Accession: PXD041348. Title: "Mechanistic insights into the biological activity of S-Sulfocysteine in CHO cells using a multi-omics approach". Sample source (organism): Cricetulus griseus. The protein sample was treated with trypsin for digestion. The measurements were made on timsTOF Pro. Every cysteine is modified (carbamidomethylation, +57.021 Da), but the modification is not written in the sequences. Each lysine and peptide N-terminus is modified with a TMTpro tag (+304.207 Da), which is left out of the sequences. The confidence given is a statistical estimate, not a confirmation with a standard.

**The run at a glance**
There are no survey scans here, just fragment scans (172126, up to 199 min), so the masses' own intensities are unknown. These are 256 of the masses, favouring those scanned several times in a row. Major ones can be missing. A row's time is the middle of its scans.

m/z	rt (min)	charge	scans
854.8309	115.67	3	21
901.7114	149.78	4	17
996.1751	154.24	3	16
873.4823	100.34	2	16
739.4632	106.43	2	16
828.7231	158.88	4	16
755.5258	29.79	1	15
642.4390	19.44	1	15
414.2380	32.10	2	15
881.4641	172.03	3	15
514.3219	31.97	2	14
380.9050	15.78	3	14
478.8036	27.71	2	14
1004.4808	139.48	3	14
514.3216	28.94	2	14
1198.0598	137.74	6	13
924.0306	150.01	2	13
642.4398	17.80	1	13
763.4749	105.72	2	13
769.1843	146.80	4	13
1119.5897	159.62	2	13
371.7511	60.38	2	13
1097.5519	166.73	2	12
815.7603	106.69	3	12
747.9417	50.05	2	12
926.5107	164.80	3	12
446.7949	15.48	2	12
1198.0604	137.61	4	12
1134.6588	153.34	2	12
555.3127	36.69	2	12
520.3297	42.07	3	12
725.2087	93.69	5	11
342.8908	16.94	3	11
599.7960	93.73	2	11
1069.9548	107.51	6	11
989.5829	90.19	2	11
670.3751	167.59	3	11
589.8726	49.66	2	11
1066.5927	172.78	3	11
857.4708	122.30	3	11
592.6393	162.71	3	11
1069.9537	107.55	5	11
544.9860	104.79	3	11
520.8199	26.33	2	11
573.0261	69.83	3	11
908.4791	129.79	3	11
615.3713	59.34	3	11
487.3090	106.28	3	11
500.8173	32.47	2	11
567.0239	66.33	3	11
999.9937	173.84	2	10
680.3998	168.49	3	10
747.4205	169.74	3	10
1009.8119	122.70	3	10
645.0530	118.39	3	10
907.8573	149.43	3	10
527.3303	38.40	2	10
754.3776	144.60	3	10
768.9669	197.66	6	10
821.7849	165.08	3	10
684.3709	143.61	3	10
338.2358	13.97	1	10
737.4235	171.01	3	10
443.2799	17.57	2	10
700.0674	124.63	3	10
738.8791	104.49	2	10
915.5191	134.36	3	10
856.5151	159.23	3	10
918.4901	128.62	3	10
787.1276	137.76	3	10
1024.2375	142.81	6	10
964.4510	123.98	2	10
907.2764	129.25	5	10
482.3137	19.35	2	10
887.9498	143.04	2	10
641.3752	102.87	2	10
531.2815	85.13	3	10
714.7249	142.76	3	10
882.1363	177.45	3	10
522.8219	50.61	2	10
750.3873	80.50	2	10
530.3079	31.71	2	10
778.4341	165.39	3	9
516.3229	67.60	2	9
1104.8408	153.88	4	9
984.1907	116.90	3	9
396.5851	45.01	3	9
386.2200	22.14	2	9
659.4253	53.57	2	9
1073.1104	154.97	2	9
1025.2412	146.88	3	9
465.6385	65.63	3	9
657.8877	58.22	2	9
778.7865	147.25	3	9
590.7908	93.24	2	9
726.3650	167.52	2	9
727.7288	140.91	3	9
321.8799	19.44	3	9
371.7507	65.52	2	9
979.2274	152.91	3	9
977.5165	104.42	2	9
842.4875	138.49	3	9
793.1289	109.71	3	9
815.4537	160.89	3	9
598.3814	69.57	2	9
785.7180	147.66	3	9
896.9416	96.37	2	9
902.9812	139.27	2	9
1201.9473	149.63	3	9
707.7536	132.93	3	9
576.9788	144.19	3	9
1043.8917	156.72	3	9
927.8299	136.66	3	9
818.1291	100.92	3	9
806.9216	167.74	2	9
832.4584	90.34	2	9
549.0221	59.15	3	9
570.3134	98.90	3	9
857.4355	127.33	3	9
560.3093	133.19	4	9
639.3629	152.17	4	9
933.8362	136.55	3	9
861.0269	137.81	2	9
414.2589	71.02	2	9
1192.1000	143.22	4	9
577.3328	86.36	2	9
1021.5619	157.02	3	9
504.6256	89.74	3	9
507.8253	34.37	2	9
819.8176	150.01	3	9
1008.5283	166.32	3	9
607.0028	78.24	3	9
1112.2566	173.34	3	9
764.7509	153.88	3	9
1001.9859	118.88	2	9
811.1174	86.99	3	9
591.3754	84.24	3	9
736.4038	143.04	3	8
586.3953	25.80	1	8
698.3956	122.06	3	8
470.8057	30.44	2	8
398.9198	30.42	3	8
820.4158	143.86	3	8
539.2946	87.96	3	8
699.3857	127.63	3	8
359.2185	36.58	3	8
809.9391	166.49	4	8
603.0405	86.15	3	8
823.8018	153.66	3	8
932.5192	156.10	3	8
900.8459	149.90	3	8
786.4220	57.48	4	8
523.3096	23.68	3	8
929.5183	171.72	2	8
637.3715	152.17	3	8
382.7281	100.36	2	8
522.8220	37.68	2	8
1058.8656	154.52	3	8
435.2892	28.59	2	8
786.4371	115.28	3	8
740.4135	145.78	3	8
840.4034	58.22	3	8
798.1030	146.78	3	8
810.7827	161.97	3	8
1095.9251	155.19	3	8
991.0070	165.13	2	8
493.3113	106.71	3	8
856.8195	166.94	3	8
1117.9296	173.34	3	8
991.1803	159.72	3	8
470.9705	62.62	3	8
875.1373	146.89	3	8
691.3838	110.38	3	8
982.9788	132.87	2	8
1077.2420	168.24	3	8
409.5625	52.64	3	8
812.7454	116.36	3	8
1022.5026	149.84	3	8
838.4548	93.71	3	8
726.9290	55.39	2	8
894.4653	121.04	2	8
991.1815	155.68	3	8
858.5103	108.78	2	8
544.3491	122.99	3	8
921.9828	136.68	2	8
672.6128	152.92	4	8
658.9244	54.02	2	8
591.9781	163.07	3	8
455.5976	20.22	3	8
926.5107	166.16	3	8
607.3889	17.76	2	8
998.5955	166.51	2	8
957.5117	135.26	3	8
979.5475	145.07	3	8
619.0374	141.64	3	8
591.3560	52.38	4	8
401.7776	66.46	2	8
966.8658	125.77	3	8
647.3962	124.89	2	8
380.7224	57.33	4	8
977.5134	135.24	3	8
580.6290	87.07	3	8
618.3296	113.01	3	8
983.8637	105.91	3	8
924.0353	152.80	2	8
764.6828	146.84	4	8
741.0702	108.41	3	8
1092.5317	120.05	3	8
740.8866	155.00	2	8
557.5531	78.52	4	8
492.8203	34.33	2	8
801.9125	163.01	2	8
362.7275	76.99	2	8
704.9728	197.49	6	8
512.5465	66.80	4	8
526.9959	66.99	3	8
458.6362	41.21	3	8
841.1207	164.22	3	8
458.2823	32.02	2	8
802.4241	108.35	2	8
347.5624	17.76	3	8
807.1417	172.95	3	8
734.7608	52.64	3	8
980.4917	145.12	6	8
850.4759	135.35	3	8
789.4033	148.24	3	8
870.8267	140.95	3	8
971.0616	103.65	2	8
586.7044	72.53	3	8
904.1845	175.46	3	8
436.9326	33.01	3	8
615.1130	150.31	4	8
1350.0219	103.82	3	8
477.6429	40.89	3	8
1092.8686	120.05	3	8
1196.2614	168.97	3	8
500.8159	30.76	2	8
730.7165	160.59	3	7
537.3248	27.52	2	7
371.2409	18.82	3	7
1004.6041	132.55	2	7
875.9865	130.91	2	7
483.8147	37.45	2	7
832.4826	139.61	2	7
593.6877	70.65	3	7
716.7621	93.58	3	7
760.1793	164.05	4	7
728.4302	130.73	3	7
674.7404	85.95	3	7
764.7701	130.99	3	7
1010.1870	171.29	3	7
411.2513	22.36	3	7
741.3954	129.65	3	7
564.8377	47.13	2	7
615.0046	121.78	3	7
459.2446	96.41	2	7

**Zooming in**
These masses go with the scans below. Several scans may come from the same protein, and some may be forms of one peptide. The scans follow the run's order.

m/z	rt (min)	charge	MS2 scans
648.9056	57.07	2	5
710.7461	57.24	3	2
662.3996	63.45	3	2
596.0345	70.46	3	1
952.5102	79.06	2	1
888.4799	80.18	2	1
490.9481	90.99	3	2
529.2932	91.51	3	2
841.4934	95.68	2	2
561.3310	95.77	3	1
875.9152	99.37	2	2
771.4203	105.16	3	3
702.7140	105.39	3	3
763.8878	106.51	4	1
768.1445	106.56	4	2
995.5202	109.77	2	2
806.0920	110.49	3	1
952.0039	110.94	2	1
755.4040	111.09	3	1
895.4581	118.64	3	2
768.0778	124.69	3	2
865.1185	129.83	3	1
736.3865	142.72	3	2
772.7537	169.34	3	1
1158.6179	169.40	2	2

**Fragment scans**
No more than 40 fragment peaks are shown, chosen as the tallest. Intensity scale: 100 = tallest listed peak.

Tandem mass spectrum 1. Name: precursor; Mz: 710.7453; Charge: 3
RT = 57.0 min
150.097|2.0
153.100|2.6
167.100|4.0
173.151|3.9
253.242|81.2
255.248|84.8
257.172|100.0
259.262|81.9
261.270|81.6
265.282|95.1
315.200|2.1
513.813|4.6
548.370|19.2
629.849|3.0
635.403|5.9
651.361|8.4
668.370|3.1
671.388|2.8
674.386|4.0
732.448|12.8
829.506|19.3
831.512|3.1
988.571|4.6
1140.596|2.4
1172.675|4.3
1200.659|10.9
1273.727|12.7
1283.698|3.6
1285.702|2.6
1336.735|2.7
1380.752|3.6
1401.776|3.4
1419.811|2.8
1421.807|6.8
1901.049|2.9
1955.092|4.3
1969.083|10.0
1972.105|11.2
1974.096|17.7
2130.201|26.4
Best match: SKSDSSTPPSPK, probability 0.90
Explained peaks: 513.813 -> b4^2 | 548.370 -> y2 | 635.403 -> y3 | 651.361 -> b7^2 | 732.448 -> y4 | 829.506 -> y5 | 1172.675 -> a6 | 1200.659 -> b6 | 1283.698 -> b7-18 | 1380.752 -> b8-18 | 2130.201 -> precursor

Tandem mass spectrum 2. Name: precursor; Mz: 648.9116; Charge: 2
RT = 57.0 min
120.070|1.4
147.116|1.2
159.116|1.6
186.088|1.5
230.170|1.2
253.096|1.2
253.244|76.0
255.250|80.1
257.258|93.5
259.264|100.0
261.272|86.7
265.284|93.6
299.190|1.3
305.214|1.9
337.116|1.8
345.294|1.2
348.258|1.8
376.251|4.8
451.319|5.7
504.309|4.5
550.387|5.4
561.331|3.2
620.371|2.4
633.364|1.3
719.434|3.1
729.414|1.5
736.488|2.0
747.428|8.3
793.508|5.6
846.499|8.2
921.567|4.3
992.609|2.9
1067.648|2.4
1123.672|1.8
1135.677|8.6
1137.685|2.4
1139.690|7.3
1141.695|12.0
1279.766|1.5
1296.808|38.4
Best match: AQGSVVK, probability 0.90
Explained peaks: 305.214 -> intact tag | 348.258 -> a1 | 376.251 -> b1 | 451.319 -> y1 | 504.309 -> b2 | 550.387 -> y2 | 561.331 -> b3 | 719.434 -> a5 | 729.414 -> b5-18 | 736.488 -> y4 | 747.428 -> b5 | 793.508 -> y5 | 846.499 -> b6 | 921.567 -> y6 | 1296.808 -> precursor

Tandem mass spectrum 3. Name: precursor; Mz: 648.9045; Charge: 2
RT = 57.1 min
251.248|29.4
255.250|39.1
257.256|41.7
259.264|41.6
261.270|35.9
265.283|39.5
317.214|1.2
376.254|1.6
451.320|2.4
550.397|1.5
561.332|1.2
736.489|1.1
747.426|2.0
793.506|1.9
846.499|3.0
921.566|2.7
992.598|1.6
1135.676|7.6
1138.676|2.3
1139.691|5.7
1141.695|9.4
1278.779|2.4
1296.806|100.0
Same precursor as scan 2 and at about the same time. The peaks in common include that scan's b3, b5, b6, y1, y2, y4, y5 and y6.
Best match: AQGSVVK, probability 0.90
Explained peaks: 376.254 -> b1 | 451.320 -> y1 | 550.397 -> y2 | 561.332 -> b3 | 736.489 -> y4 | 747.426 -> b5 | 793.506 -> y5 | 846.499 -> b6 | 921.566 -> y6 | 1296.806 -> precursor

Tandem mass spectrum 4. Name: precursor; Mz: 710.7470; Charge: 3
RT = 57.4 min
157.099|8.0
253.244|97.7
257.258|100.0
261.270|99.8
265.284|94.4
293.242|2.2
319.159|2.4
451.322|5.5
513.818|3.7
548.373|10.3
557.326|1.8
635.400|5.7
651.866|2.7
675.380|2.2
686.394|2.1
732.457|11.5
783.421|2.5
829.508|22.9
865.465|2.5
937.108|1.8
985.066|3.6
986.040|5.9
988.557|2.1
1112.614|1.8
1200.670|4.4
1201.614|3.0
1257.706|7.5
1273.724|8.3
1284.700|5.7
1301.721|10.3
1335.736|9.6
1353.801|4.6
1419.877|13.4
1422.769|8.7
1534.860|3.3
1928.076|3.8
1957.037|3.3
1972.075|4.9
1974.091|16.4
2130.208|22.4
Same precursor as scan 1 and at about the same time. Recurring here: scan 1's b6, y2, y3, y4 and y5.
Best match: SKSDSSTPPSPK, probability 0.90
Explained peaks: 451.322 -> y1 | 548.373 -> y2 | 557.326 -> b5^2 | 635.400 -> y3 | 732.457 -> y4 | 783.421 -> b10-17^2 | 829.508 -> y5 | 1200.670 -> b6 | 1273.724 -> a7 | 1284.700 -> b7-17 | 1301.721 -> b7

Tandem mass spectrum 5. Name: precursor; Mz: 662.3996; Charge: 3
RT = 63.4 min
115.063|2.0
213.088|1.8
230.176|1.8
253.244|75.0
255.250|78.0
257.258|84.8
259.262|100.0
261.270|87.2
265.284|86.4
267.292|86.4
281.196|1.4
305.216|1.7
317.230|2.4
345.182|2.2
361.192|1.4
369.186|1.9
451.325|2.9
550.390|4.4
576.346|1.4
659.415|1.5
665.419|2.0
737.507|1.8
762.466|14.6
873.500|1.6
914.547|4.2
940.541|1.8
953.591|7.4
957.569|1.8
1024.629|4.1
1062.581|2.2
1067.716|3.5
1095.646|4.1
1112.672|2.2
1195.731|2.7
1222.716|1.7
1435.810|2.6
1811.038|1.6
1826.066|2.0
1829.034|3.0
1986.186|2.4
Best match: KTDAAQPDVK, probability 0.90
Explained peaks: 305.216 -> intact tag | 451.325 -> y1 | 550.390 -> y2 | 665.419 -> y3 | 737.507 -> b1 | 762.466 -> y4 | 873.500 -> y5-17 | 953.591 -> b3 | 1024.629 -> b4 | 1095.646 -> b5 | 1435.810 -> b8

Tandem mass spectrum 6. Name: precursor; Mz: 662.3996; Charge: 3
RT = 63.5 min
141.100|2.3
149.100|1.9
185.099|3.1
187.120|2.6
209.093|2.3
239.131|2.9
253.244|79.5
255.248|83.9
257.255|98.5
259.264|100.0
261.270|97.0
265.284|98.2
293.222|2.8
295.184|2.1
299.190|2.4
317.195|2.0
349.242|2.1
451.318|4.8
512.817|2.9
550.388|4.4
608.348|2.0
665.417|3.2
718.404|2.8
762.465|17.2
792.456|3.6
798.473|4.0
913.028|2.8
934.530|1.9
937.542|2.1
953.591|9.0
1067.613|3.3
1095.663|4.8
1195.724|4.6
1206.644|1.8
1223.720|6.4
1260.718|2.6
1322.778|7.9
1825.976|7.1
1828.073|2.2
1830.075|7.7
Same precursor as scan 5 and at about the same time. Recurring here: scan 5's b3, b5, y1, y2, y3 and y4.
Best match: KTDAAQPDVK, probability 0.90
Explained peaks: 451.318 -> y1 | 512.817 -> b4^2 | 550.388 -> y2 | 665.417 -> y3 | 718.404 -> b8^2 | 762.465 -> y4 | 953.591 -> b3 | 1095.663 -> b5 | 1195.724 -> a6 | 1223.720 -> b6

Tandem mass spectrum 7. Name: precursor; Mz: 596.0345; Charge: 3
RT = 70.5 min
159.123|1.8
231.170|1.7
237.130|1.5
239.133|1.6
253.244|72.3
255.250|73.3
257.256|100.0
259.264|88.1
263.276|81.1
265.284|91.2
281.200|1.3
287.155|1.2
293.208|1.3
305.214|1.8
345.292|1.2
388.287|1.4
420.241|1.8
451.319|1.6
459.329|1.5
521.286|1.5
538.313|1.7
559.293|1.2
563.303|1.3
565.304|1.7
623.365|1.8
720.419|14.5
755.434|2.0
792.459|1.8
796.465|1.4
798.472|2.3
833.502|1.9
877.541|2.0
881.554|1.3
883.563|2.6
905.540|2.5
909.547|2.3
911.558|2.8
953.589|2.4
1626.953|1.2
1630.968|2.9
Best match: DTKLPGDK, probability 0.90
Explained peaks: 305.214 -> intact tag | 420.241 -> b1 | 451.319 -> y1 | 521.286 -> b2 | 623.365 -> y3 | 720.419 -> y4 | 833.502 -> y5 | 953.589 -> b3

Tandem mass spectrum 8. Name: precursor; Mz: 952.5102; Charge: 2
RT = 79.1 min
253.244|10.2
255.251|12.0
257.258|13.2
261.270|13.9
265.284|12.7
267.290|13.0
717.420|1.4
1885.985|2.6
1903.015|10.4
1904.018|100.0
Best match: QNGIECGGAYVK, probability 0.60
Explained peaks: 717.420 -> b4 | 1904.018 -> precursor

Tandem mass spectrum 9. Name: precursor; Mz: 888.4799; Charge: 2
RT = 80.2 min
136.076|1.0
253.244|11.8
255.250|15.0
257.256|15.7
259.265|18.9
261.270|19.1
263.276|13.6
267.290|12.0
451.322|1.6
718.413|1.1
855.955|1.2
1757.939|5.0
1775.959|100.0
Best match: NGIECGGAYVK, probability 0.60
Explained peaks: 136.076 -> immonium Y | 451.322 -> y1 | 718.413 -> b4 | 1775.959 -> precursor

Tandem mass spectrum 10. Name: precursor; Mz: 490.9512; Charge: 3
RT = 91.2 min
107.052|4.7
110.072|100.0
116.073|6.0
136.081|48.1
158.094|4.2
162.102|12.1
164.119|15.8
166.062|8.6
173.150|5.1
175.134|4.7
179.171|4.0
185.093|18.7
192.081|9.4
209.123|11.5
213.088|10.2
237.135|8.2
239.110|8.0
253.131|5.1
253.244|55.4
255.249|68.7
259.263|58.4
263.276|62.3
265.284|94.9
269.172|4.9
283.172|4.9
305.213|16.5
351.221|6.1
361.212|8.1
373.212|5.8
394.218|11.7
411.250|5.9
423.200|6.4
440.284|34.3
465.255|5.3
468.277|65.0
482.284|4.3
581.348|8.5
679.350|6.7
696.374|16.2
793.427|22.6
Best match: YPLPDVAHVR, probability 0.99
Explained peaks: 110.072 -> immonium H | 158.094 -> y1-17 | 305.213 -> intact tag | 394.218 -> y3-17 | 411.250 -> y3 | 423.200 -> int DVAH | 440.284 -> a1 | 465.255 -> y4-17 | 468.277 -> b1 | 482.284 -> y4 | 581.348 -> y5 | 679.350 -> y6-17 | 696.374 -> y6 | 793.427 -> y7

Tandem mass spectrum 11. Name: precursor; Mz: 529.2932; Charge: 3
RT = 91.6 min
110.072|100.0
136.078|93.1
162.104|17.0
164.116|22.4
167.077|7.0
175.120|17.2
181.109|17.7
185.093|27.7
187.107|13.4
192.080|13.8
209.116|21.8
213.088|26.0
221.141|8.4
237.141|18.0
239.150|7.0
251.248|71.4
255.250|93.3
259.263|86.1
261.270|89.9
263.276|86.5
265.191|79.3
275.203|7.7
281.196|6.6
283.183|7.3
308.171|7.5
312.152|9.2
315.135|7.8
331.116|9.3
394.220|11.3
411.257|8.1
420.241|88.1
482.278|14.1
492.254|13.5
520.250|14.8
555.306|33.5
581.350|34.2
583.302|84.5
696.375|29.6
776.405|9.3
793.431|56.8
Against scan 10, this peptide measures about 115.03 Da heavier. The peaks in common include scan 10's y4, y5 and y6. Shifted by that mass: scan 10's b1 to 583.302 (b2 here).
Best match: DYPLPDVAHVR, probability 0.99
Explained peaks: 110.072 -> immonium H | 136.078 -> immonium Y | 175.120 -> y1 | 185.093 -> int PD-28 | 213.088 -> int PD | 308.171 -> int VAH | 312.152 -> int PDV | 394.220 -> y3-17 | 420.241 -> b1 | 482.278 -> y4 | 520.250 -> int PDVAH | 555.306 -> a2 | 581.350 -> y5 | 583.302 -> b2 | 696.375 -> y6 | 776.405 -> y7-17 | 793.431 -> b4

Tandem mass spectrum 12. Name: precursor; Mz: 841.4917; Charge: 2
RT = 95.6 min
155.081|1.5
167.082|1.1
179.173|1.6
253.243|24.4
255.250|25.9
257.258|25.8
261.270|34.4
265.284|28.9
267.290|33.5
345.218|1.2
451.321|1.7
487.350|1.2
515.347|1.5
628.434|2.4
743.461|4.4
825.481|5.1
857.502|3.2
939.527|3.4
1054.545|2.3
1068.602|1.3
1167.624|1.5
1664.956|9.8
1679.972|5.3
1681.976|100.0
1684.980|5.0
Best match: PLIDNPNYK, probability 0.90
Explained peaks: 451.321 -> y1 | 487.350 -> a2 | 515.347 -> b2 | 628.434 -> b3 | 743.461 -> b4 | 825.481 -> y4 | 857.502 -> b5 | 939.527 -> y5 | 1054.545 -> y6 | 1068.602 -> b7 | 1167.624 -> y7 | 1681.976 -> precursor

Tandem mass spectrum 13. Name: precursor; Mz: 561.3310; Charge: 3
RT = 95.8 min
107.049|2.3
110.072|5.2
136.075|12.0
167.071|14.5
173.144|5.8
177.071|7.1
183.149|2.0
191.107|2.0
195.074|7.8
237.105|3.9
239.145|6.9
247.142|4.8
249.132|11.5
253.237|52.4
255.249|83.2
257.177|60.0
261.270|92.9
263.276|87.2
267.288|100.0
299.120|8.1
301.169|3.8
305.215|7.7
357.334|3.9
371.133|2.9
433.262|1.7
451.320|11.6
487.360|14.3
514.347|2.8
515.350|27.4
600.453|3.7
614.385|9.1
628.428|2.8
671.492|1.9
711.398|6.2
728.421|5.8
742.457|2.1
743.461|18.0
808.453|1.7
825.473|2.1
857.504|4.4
Same neutral mass as scan 12, at another charge and at about the same time. Shared peaks include scan 12's b2, b3, b4, b5, y1 and y4.
Best match: PLIDNPNYK, probability 0.99
Explained peaks: 136.075 -> immonium Y | 305.215 -> intact tag | 451.320 -> y1 | 487.360 -> a2 | 515.350 -> b2 | 614.385 -> y2 | 628.428 -> b3 | 711.398 -> y3-17 | 728.421 -> y3 | 743.461 -> b4 | 808.453 -> y4-17 | 825.473 -> y4 | 857.504 -> b5

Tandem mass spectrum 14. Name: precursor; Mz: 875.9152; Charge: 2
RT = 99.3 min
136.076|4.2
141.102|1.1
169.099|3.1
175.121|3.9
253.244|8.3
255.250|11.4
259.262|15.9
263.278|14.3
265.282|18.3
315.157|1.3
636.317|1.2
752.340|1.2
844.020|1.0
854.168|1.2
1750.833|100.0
Best match: SEDYSLPAYMDR, probability 0.90
Explained peaks: 136.076 -> immonium Y | 175.121 -> y1 | 636.317 -> b3 | 752.340 -> y6 | 1750.833 -> precursor

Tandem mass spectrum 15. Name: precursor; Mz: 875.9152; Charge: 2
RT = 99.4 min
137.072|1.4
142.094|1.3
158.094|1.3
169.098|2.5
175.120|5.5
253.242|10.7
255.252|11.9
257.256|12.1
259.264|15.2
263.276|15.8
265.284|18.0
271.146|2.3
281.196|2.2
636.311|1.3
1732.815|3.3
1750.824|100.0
Best match: SEDYSLPAYMDR, probability 0.60
Explained peaks: 158.094 -> y1-17 | 175.120 -> y1 | 636.311 -> b3 | 1750.824 -> precursor

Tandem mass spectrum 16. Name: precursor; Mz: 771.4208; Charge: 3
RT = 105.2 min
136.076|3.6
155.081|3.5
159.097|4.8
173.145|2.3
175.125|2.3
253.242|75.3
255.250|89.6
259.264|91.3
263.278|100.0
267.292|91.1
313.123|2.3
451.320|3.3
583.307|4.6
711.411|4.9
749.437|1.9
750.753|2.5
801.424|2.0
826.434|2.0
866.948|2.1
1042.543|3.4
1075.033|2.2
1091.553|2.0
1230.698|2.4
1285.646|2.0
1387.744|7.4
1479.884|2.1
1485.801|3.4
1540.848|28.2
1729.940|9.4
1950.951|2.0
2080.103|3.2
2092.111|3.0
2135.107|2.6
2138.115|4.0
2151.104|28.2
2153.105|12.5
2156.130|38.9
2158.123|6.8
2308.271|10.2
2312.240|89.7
Best match: YDGKWEVDEMK, probability 0.90
Explained peaks: 136.076 -> immonium Y | 451.320 -> y1 | 583.307 -> b2 | 711.411 -> y3 | 801.424 -> b8^2 | 826.434 -> y4 | 1387.744 -> b6 | 1729.940 -> y9 | 2312.240 -> precursor

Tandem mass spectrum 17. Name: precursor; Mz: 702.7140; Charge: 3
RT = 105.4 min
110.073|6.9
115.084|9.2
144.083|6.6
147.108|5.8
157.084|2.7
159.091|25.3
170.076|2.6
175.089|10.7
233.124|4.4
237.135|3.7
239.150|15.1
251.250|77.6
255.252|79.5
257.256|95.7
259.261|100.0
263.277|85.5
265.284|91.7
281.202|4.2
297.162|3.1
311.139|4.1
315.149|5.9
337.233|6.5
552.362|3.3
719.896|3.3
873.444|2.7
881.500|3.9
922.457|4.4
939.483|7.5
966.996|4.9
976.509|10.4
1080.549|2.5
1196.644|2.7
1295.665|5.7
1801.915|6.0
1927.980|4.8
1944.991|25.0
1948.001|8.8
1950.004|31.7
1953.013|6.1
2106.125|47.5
Best match: TFDRDWVAMQTK, probability 0.50
Explained peaks: 159.091 -> immonium W | 552.362 -> y2 | 719.896 -> y9^2 | 922.457 -> b5-17 | 939.483 -> b5 | 1295.665 -> b8 | 2106.125 -> precursor

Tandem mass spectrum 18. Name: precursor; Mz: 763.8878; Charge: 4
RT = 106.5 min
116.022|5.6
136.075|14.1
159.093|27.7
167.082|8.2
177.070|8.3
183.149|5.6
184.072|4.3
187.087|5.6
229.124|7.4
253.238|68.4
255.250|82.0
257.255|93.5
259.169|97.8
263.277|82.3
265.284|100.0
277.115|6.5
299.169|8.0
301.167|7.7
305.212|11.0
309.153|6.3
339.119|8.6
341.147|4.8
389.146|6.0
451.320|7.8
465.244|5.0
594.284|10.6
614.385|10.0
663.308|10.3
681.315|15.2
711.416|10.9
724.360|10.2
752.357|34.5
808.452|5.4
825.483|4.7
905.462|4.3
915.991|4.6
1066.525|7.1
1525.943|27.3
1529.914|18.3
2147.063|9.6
Best match: CESAPGCGVWQRPLIDN[Ammonia-loss]PNYK, probability 0.30; CESAPGCGVWQRPLIDNPN[Ammonia-loss]YK, probability 0.05
The site of the modification is ambiguous.
Explained peaks, assuming the first: 136.075 -> immonium Y | 159.093 -> immonium W | 305.212 -> intact tag | 451.320 -> y1 | 465.244 -> b1 | 594.284 -> b2 | 614.385 -> y2 | 663.308 -> b3-18 | 681.315 -> b3 | 724.360 -> a4 | 752.357 -> b4 | 808.452 -> y4-17 | 825.483 -> y4 | 905.462 -> y5-17 | 915.991 -> y12^2 | 2147.063 -> y15

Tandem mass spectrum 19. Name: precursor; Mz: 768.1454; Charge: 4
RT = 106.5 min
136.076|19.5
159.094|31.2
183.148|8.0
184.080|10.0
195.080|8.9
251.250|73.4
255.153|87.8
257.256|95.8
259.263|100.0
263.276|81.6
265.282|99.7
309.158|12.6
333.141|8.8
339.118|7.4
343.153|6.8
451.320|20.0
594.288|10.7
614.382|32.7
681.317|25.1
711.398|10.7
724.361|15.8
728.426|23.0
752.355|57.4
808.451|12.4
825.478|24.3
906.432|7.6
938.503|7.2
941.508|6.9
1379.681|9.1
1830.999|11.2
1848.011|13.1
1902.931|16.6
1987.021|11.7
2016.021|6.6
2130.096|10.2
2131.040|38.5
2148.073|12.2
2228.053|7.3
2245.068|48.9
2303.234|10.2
Compared with scan 13, the neutral mass is about 1387.58 Da heavier. Recurring here: scan 13's y1, y2, y3 and y4. Shifted by that mass: scan 13's b2 to 1902.931 (b14 here), b3 to 2016.021 (b15 here), b4 to 2131.040 (b16 here), b5 to 2245.068 (b17 here).
Best match: CESAPGCGVWQRPLIDNPNYK, probability 0.99
Explained peaks: 136.076 -> immonium Y | 159.094 -> immonium W | 451.320 -> y1 | 594.288 -> b2 | 614.382 -> y2 | 681.317 -> b3 | 711.398 -> y3-17 | 724.361 -> a4 | 728.426 -> y3 | 752.355 -> b4 | 808.451 -> y4-17 | 825.478 -> y4 | 906.432 -> b6 | 1848.011 -> y12 | 1902.931 -> b14 | 2016.021 -> b15 | 2131.040 -> b16 | 2228.053 -> b17-17 | 2245.068 -> b17

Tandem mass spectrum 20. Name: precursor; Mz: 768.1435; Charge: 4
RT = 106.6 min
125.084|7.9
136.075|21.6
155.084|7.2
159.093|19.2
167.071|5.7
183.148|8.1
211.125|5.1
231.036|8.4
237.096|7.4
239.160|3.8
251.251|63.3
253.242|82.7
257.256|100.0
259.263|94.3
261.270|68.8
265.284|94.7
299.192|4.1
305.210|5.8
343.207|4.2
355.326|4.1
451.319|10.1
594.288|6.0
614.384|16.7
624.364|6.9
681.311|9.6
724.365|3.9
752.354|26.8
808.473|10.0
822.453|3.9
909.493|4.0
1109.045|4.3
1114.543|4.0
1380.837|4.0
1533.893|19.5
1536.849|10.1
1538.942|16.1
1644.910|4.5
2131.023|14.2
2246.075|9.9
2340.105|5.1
Same precursor as scan 19 and at about the same time. The peaks in common include that scan's b2, b3, b4, b16, y1 and y2.
Best match: CESAPGCGVWQRPLIDNPNYK, probability 0.90
Explained peaks: 136.075 -> immonium Y | 159.093 -> immonium W | 451.319 -> y1 | 594.288 -> b2 | 614.384 -> y2 | 681.311 -> b3 | 724.365 -> a4 | 752.354 -> b4 | 822.453 -> y11-18^2 | 1114.543 -> b17-17^2 | 1533.893 -> y10 | 1644.910 -> y11-17 | 2131.023 -> b16

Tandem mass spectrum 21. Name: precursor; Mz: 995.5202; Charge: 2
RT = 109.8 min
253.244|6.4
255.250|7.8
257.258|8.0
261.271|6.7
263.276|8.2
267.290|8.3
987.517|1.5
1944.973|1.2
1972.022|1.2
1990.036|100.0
Best match: SGNLLNDMTPAVNPSR, probability 0.60
Explained peaks: 1990.036 -> precursor

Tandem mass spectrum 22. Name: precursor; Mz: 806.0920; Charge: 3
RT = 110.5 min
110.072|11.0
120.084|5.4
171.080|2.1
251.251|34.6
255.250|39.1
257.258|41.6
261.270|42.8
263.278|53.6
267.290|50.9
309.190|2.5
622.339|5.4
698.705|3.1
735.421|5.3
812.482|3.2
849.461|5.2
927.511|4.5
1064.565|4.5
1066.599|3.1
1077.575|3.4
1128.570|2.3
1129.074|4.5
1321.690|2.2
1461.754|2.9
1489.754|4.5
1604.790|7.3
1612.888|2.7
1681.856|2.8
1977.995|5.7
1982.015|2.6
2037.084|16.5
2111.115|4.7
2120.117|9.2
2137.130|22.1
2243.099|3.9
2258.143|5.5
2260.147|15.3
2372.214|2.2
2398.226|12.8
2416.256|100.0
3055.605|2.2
Best match: TSELNLDQFHDKTPY, probability 0.99
Explained peaks: 110.072 -> immonium H | 622.339 -> b3 | 735.421 -> b4 | 812.482 -> y4 | 849.461 -> b5 | 927.511 -> y5 | 1064.565 -> y6 | 1077.575 -> b7 | 1321.690 -> y8-18 | 1489.754 -> b10 | 1604.790 -> b11 | 1681.856 -> y11 | 2037.084 -> b12 | 2120.117 -> b13-18 | 2416.256 -> precursor

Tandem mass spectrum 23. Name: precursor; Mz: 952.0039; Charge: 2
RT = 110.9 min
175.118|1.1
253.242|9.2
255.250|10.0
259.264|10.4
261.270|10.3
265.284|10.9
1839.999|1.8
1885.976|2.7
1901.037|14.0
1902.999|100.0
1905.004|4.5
Best match: GNLLNDMTPAVNPSR, probability 0.60
Explained peaks: 175.118 -> y1 | 1902.999 -> precursor

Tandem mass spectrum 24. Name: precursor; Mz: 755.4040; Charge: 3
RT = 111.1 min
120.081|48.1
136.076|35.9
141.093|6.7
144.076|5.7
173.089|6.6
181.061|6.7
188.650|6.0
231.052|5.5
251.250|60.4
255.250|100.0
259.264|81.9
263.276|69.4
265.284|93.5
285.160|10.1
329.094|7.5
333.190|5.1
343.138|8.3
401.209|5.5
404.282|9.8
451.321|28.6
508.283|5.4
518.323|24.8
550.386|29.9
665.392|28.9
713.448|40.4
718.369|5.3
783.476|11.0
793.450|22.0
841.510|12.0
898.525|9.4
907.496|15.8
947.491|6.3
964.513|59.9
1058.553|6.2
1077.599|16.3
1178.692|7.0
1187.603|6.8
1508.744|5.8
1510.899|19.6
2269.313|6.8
Best match: VNFQNGIECGGAYVK, probability 0.99
Explained peaks: 120.081 -> immonium F | 136.076 -> immonium Y | 404.282 -> b1 | 451.321 -> y1 | 518.323 -> b2 | 550.386 -> y2 | 665.392 -> b3 | 713.448 -> y3 | 793.450 -> b4 | 841.510 -> y5 | 898.525 -> y6 | 907.496 -> b5 | 947.491 -> b6-17 | 964.513 -> b6 | 1058.553 -> y7 | 1077.599 -> b7 | 1187.603 -> y8

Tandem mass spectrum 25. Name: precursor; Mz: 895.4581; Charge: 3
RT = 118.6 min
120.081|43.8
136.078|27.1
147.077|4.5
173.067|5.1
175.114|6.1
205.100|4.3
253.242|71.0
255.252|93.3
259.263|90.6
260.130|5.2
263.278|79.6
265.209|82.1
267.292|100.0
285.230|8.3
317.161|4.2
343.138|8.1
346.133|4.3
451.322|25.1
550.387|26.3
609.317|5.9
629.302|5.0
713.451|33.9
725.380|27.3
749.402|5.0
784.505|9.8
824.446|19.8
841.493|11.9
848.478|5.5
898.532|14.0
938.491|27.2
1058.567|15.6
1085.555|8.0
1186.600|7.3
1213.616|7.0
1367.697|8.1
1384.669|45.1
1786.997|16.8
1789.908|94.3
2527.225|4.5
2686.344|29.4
Compared with scan 24, this peptide measures about 420.16 Da heavier. Recurring here: scan 24's y1, y2, y3, y6 and y7. Moved by the same mass: that scan's b1 to 824.446 (b4 here), b2 to 938.491 (b5 here), b3 to 1085.555 (b6 here), b4 to 1213.616 (b7 here), b6 to 1384.669 (b9 here).
Best match: QYEVNFQNGIECGGAYVK, probability 0.99
Explained peaks: 120.081 -> immonium F | 136.078 -> immonium Y | 451.322 -> y1 | 550.387 -> y2 | 713.451 -> y3 | 725.380 -> b3 | 824.446 -> b4 | 898.532 -> y6 | 938.491 -> b5 | 1058.567 -> y7 | 1085.555 -> b6 | 1213.616 -> b7 | 1384.669 -> b9

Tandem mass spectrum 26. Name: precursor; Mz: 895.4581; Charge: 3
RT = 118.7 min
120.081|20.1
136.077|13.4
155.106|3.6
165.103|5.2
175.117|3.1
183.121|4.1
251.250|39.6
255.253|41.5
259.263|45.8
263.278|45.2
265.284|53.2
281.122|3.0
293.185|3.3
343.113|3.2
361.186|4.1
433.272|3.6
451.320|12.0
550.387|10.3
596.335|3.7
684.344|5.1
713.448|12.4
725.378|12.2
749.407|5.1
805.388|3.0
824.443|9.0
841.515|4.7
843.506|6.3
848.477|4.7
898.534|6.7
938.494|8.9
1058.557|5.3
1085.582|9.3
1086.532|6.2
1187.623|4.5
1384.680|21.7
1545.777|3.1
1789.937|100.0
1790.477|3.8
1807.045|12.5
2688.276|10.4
The same precursor as scan 25 and at about the same time. The peaks in common include that scan's b4, b5, b9, y1, y2, y3, y6 and y7.
Best match: QYEVNFQNGIECGGAYVK, probability 0.99
Explained peaks: 120.081 -> immonium F | 136.077 -> immonium Y | 361.186 -> int VNF | 433.272 -> b1 | 451.320 -> y1 | 550.387 -> y2 | 596.335 -> b2 | 713.448 -> y3 | 725.378 -> b3 | 824.443 -> b4 | 841.515 -> y5 | 898.534 -> y6 | 938.494 -> b5 | 1058.557 -> y7 | 1187.623 -> y8 | 1384.680 -> b9

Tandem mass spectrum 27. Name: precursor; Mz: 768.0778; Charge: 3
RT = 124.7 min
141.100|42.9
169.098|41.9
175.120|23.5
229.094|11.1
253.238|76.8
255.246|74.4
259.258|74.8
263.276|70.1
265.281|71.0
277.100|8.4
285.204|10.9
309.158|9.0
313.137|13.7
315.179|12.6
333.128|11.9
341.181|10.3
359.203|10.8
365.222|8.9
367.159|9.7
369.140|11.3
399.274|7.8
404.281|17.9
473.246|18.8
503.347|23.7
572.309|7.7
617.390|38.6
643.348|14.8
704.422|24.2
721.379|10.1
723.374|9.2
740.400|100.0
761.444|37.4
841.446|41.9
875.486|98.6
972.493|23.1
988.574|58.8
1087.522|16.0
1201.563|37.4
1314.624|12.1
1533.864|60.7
Best match: VVNSGNLLNDMTPAVNPSR, probability 0.99
Explained peaks: 141.100 -> int PA-28 | 169.098 -> int PA | 175.120 -> y1 | 359.203 -> y3 | 404.281 -> b1 | 473.246 -> y4 | 503.347 -> b2 | 572.309 -> y5 | 617.390 -> b3 | 643.348 -> y6 | 704.422 -> b4 | 723.374 -> y7-17 | 740.400 -> y7 | 761.444 -> b5 | 841.446 -> y8 | 875.486 -> b6 | 972.493 -> y9 | 988.574 -> b7 | 1087.522 -> y10 | 1201.563 -> y11 | 1314.624 -> y12

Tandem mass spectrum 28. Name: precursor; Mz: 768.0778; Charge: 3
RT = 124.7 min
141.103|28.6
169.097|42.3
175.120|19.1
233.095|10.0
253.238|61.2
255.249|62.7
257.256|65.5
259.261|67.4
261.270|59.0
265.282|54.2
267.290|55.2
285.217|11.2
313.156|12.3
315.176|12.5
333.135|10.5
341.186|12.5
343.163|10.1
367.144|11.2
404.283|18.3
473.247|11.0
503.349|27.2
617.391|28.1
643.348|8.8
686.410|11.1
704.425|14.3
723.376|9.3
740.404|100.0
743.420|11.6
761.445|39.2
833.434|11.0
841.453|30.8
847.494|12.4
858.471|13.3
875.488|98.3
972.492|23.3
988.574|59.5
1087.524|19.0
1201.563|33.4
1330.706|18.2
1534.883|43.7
The same precursor as scan 27 and at about the same time. Shared peaks include scan 27's y1, y4, y6, y7, y8, y9, y10 and y11.
Best match: VVNSGNLLNDMTPAVNPSR, probability 0.99
Explained peaks: 141.103 -> int PA-28 | 169.097 -> int PA | 175.120 -> y1 | 233.095 -> int MT | 343.163 -> int LND | 404.283 -> b1 | 473.247 -> y4 | 503.349 -> b2 | 617.391 -> b3 | 643.348 -> y6 | 686.410 -> b4-18 | 704.425 -> b4 | 723.376 -> y7-17 | 740.404 -> y7 | 761.445 -> b5 | 841.453 -> y8 | 847.494 -> a6 | 858.471 -> b6-17 | 875.488 -> b6 | 972.492 -> y9 | 988.574 -> b7 | 1087.524 -> y10 | 1201.563 -> y11

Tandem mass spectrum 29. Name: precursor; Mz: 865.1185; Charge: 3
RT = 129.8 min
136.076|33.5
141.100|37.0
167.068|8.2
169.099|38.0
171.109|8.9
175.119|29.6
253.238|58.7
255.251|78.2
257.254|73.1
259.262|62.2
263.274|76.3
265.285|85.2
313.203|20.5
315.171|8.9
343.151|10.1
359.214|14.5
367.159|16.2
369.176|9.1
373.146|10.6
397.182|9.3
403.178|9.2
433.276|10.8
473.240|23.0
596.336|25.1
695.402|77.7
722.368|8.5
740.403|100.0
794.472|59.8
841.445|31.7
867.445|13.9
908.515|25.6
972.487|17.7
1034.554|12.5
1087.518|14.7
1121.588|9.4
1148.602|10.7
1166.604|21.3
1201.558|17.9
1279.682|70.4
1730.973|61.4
Compared with scan 27, the neutral mass is about 291.12 Da heavier. Shared peaks include scan 27's y1, y4, y7, y8, y9, y10 and y11. Shifted by that mass: that scan's b1 to 695.402 (b3 here), b2 to 794.472 (b4 here), b3 to 908.515 (b5 here), b6 to 1166.604 (b8 here), b7 to 1279.682 (b9 here).
Best match: QYVVNSGNLLNDMTPAVNPSR, probability 0.99
Explained peaks: 136.076 -> immonium Y | 175.119 -> y1 | 373.146 -> int NSGN | 433.276 -> b1 | 473.240 -> y4 | 596.336 -> b2 | 695.402 -> b3 | 740.403 -> y7 | 794.472 -> b4 | 841.445 -> y8 | 908.515 -> b5 | 972.487 -> y9 | 1034.554 -> b7-18 | 1087.518 -> y10 | 1148.602 -> b8-18 | 1166.604 -> b8 | 1201.558 -> y11 | 1279.682 -> b9

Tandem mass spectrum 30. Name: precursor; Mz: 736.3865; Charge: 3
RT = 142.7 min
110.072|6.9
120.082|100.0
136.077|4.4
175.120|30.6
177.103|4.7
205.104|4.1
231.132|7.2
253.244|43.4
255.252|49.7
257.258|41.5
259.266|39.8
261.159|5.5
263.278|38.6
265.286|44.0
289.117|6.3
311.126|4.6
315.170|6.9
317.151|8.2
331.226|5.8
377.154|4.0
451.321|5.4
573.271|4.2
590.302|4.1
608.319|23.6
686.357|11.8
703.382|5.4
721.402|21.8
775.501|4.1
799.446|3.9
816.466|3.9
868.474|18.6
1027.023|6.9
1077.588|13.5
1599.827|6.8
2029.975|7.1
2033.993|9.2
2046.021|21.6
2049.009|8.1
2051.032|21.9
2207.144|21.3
Best match: TSDIFFDNFIISGDRR, probability 0.99
Explained peaks: 120.082 -> immonium F | 175.120 -> y1 | 331.226 -> y2 | 573.271 -> y5-17 | 590.302 -> y5 | 608.319 -> b3 | 686.357 -> y6-17 | 703.382 -> y6 | 721.402 -> b4 | 799.446 -> y7-17 | 816.466 -> y7 | 868.474 -> b5 | 1077.588 -> y9 | 1599.827 -> y13 | 2207.144 -> precursor

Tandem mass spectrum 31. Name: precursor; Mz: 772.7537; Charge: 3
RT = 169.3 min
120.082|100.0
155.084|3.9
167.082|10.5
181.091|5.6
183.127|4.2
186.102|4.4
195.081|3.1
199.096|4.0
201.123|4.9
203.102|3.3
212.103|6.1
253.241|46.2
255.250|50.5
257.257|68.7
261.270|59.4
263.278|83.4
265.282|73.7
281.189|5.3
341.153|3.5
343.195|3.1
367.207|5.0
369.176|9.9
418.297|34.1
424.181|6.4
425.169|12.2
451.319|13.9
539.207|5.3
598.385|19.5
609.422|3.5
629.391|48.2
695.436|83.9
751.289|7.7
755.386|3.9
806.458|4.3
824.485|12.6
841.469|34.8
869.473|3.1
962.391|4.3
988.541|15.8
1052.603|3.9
Best match: IPNPDFFEDLEPFK, probability 0.99
Explained peaks: 120.082 -> immonium F | 212.103 -> int PN | 418.297 -> b1 | 424.181 -> int PNPD | 451.319 -> y1 | 598.385 -> y2 | 629.391 -> b3 | 695.436 -> y3 | 751.289 -> int PDFFED | 806.458 -> y4-18 | 824.485 -> y4 | 841.469 -> b5 | 988.541 -> b6 | 1052.603 -> y6

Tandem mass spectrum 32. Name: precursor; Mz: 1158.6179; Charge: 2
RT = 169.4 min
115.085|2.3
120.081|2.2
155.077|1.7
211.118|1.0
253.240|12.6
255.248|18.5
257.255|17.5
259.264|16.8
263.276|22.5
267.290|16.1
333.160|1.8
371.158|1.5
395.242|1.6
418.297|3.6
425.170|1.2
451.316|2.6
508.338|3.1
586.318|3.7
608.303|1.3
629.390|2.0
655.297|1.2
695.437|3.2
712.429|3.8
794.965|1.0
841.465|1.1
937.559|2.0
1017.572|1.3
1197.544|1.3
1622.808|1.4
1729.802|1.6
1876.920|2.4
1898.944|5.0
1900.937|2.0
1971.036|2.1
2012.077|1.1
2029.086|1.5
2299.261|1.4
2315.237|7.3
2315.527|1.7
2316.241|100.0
The same neutral mass as scan 31, at another charge and at about the same time. The peaks in common include scan 31's b1, b3, b5, y1 and y3.
Best match: IPNPDFFEDLEPFK, probability 0.90
Explained peaks: 120.081 -> immonium F | 418.297 -> b1 | 451.316 -> y1 | 629.390 -> b3 | 695.437 -> y3 | 841.465 -> b5 | 937.559 -> y5 | 1898.944 -> y13

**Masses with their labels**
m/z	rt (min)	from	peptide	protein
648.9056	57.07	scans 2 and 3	AQGSVVK	Cytochrome c oxidase subunit 4 (G3GRW1)
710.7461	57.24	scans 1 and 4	SKSDSSTPPSPK	Calnexin (A0A061I3K8)
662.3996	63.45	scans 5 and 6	KTDAAQPDVK	Calnexin (A0A061I3K8)
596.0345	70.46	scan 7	DTKLPGDK	Calnexin (A0A061I3K8)
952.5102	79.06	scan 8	QNGIECGGAYVK (uncertain)	Calnexin (A0A061I3K8), if the peptide is right
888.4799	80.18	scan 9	NGIECGGAYVK (uncertain)	Calnexin (A0A061I3K8), if the peptide is right
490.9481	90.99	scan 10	YPLPDVAHVR	Cytochrome c oxidase subunit 4 (G3GRW1)
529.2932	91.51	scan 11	DYPLPDVAHVR	Cytochrome c oxidase subunit 4 (G3GRW1)
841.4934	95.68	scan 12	PLIDNPNYK	Calnexin (A0A061I3K8)
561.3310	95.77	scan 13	PLIDNPNYK	Calnexin (A0A061I3K8)
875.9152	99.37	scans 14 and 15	SEDYSLPAYMDR	Cytochrome c oxidase subunit 4 (G3GRW1)
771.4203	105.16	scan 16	YDGKWEVDEMK	Calnexin (A0A061I3K8)
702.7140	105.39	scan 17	TFDRDWVAMQTK (uncertain)	Cytochrome c oxidase subunit 4 (G3GRW1), if the peptide is right
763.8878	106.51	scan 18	CESAPGCGVWQRPLIDN[Ammonia-loss]PNYK (only a guess)	Calnexin (A0A061I3K8), if the peptide is right
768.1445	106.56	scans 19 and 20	CESAPGCGVWQRPLIDNPNYK	Calnexin (A0A061I3K8)
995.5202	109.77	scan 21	SGNLLNDMTPAVNPSR (uncertain)	Calnexin (A0A061I3K8), if the peptide is right
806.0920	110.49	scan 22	TSELNLDQFHDKTPY	Calnexin (A0A061I3K8)
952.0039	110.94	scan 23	GNLLNDMTPAVNPSR (uncertain)	Calnexin (A0A061I3K8), if the peptide is right
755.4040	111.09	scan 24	VNFQNGIECGGAYVK	Calnexin (A0A061I3K8)
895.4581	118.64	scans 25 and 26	QYEVNFQNGIECGGAYVK	Calnexin (A0A061I3K8)
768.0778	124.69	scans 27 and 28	VVNSGNLLNDMTPAVNPSR	Calnexin (A0A061I3K8)
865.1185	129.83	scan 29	QYVVNSGNLLNDMTPAVNPSR	Calnexin (A0A061I3K8)
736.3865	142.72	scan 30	TSDIFFDNFIISGDRR	Calnexin (A0A061I3K8)
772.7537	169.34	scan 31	IPNPDFFEDLEPFK	Calnexin (A0A061I3K8)
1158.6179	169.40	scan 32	IPNPDFFEDLEPFK	Calnexin (A0A061I3K8)

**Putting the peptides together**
- Scans 1, 4, 5, 6, 7, 12, 13, 16, 19, 20, 22, 24, 25, 26, 27, 28, 29, 30, 31 and 32: 13 peptides of Calnexin (H671_7g18220, A0A061I3K8). These scans cover residues 47-58, 101-119, 150-167, 172-186, 255-275, 361-381, 403-416, 431-446 and 517-526 of its 1479 residues. Scans 8, 9, 18, 21 and 23 may belong here too.
- Scans 2, 3, 10, 11 and 14: 4 peptides of Cytochrome c oxidase subunit 4 (LOC100770670, G3GRW1). These scans cover residues 23-41 and 43-53 of its 169 residues. Scans 15 and 17 may belong here too.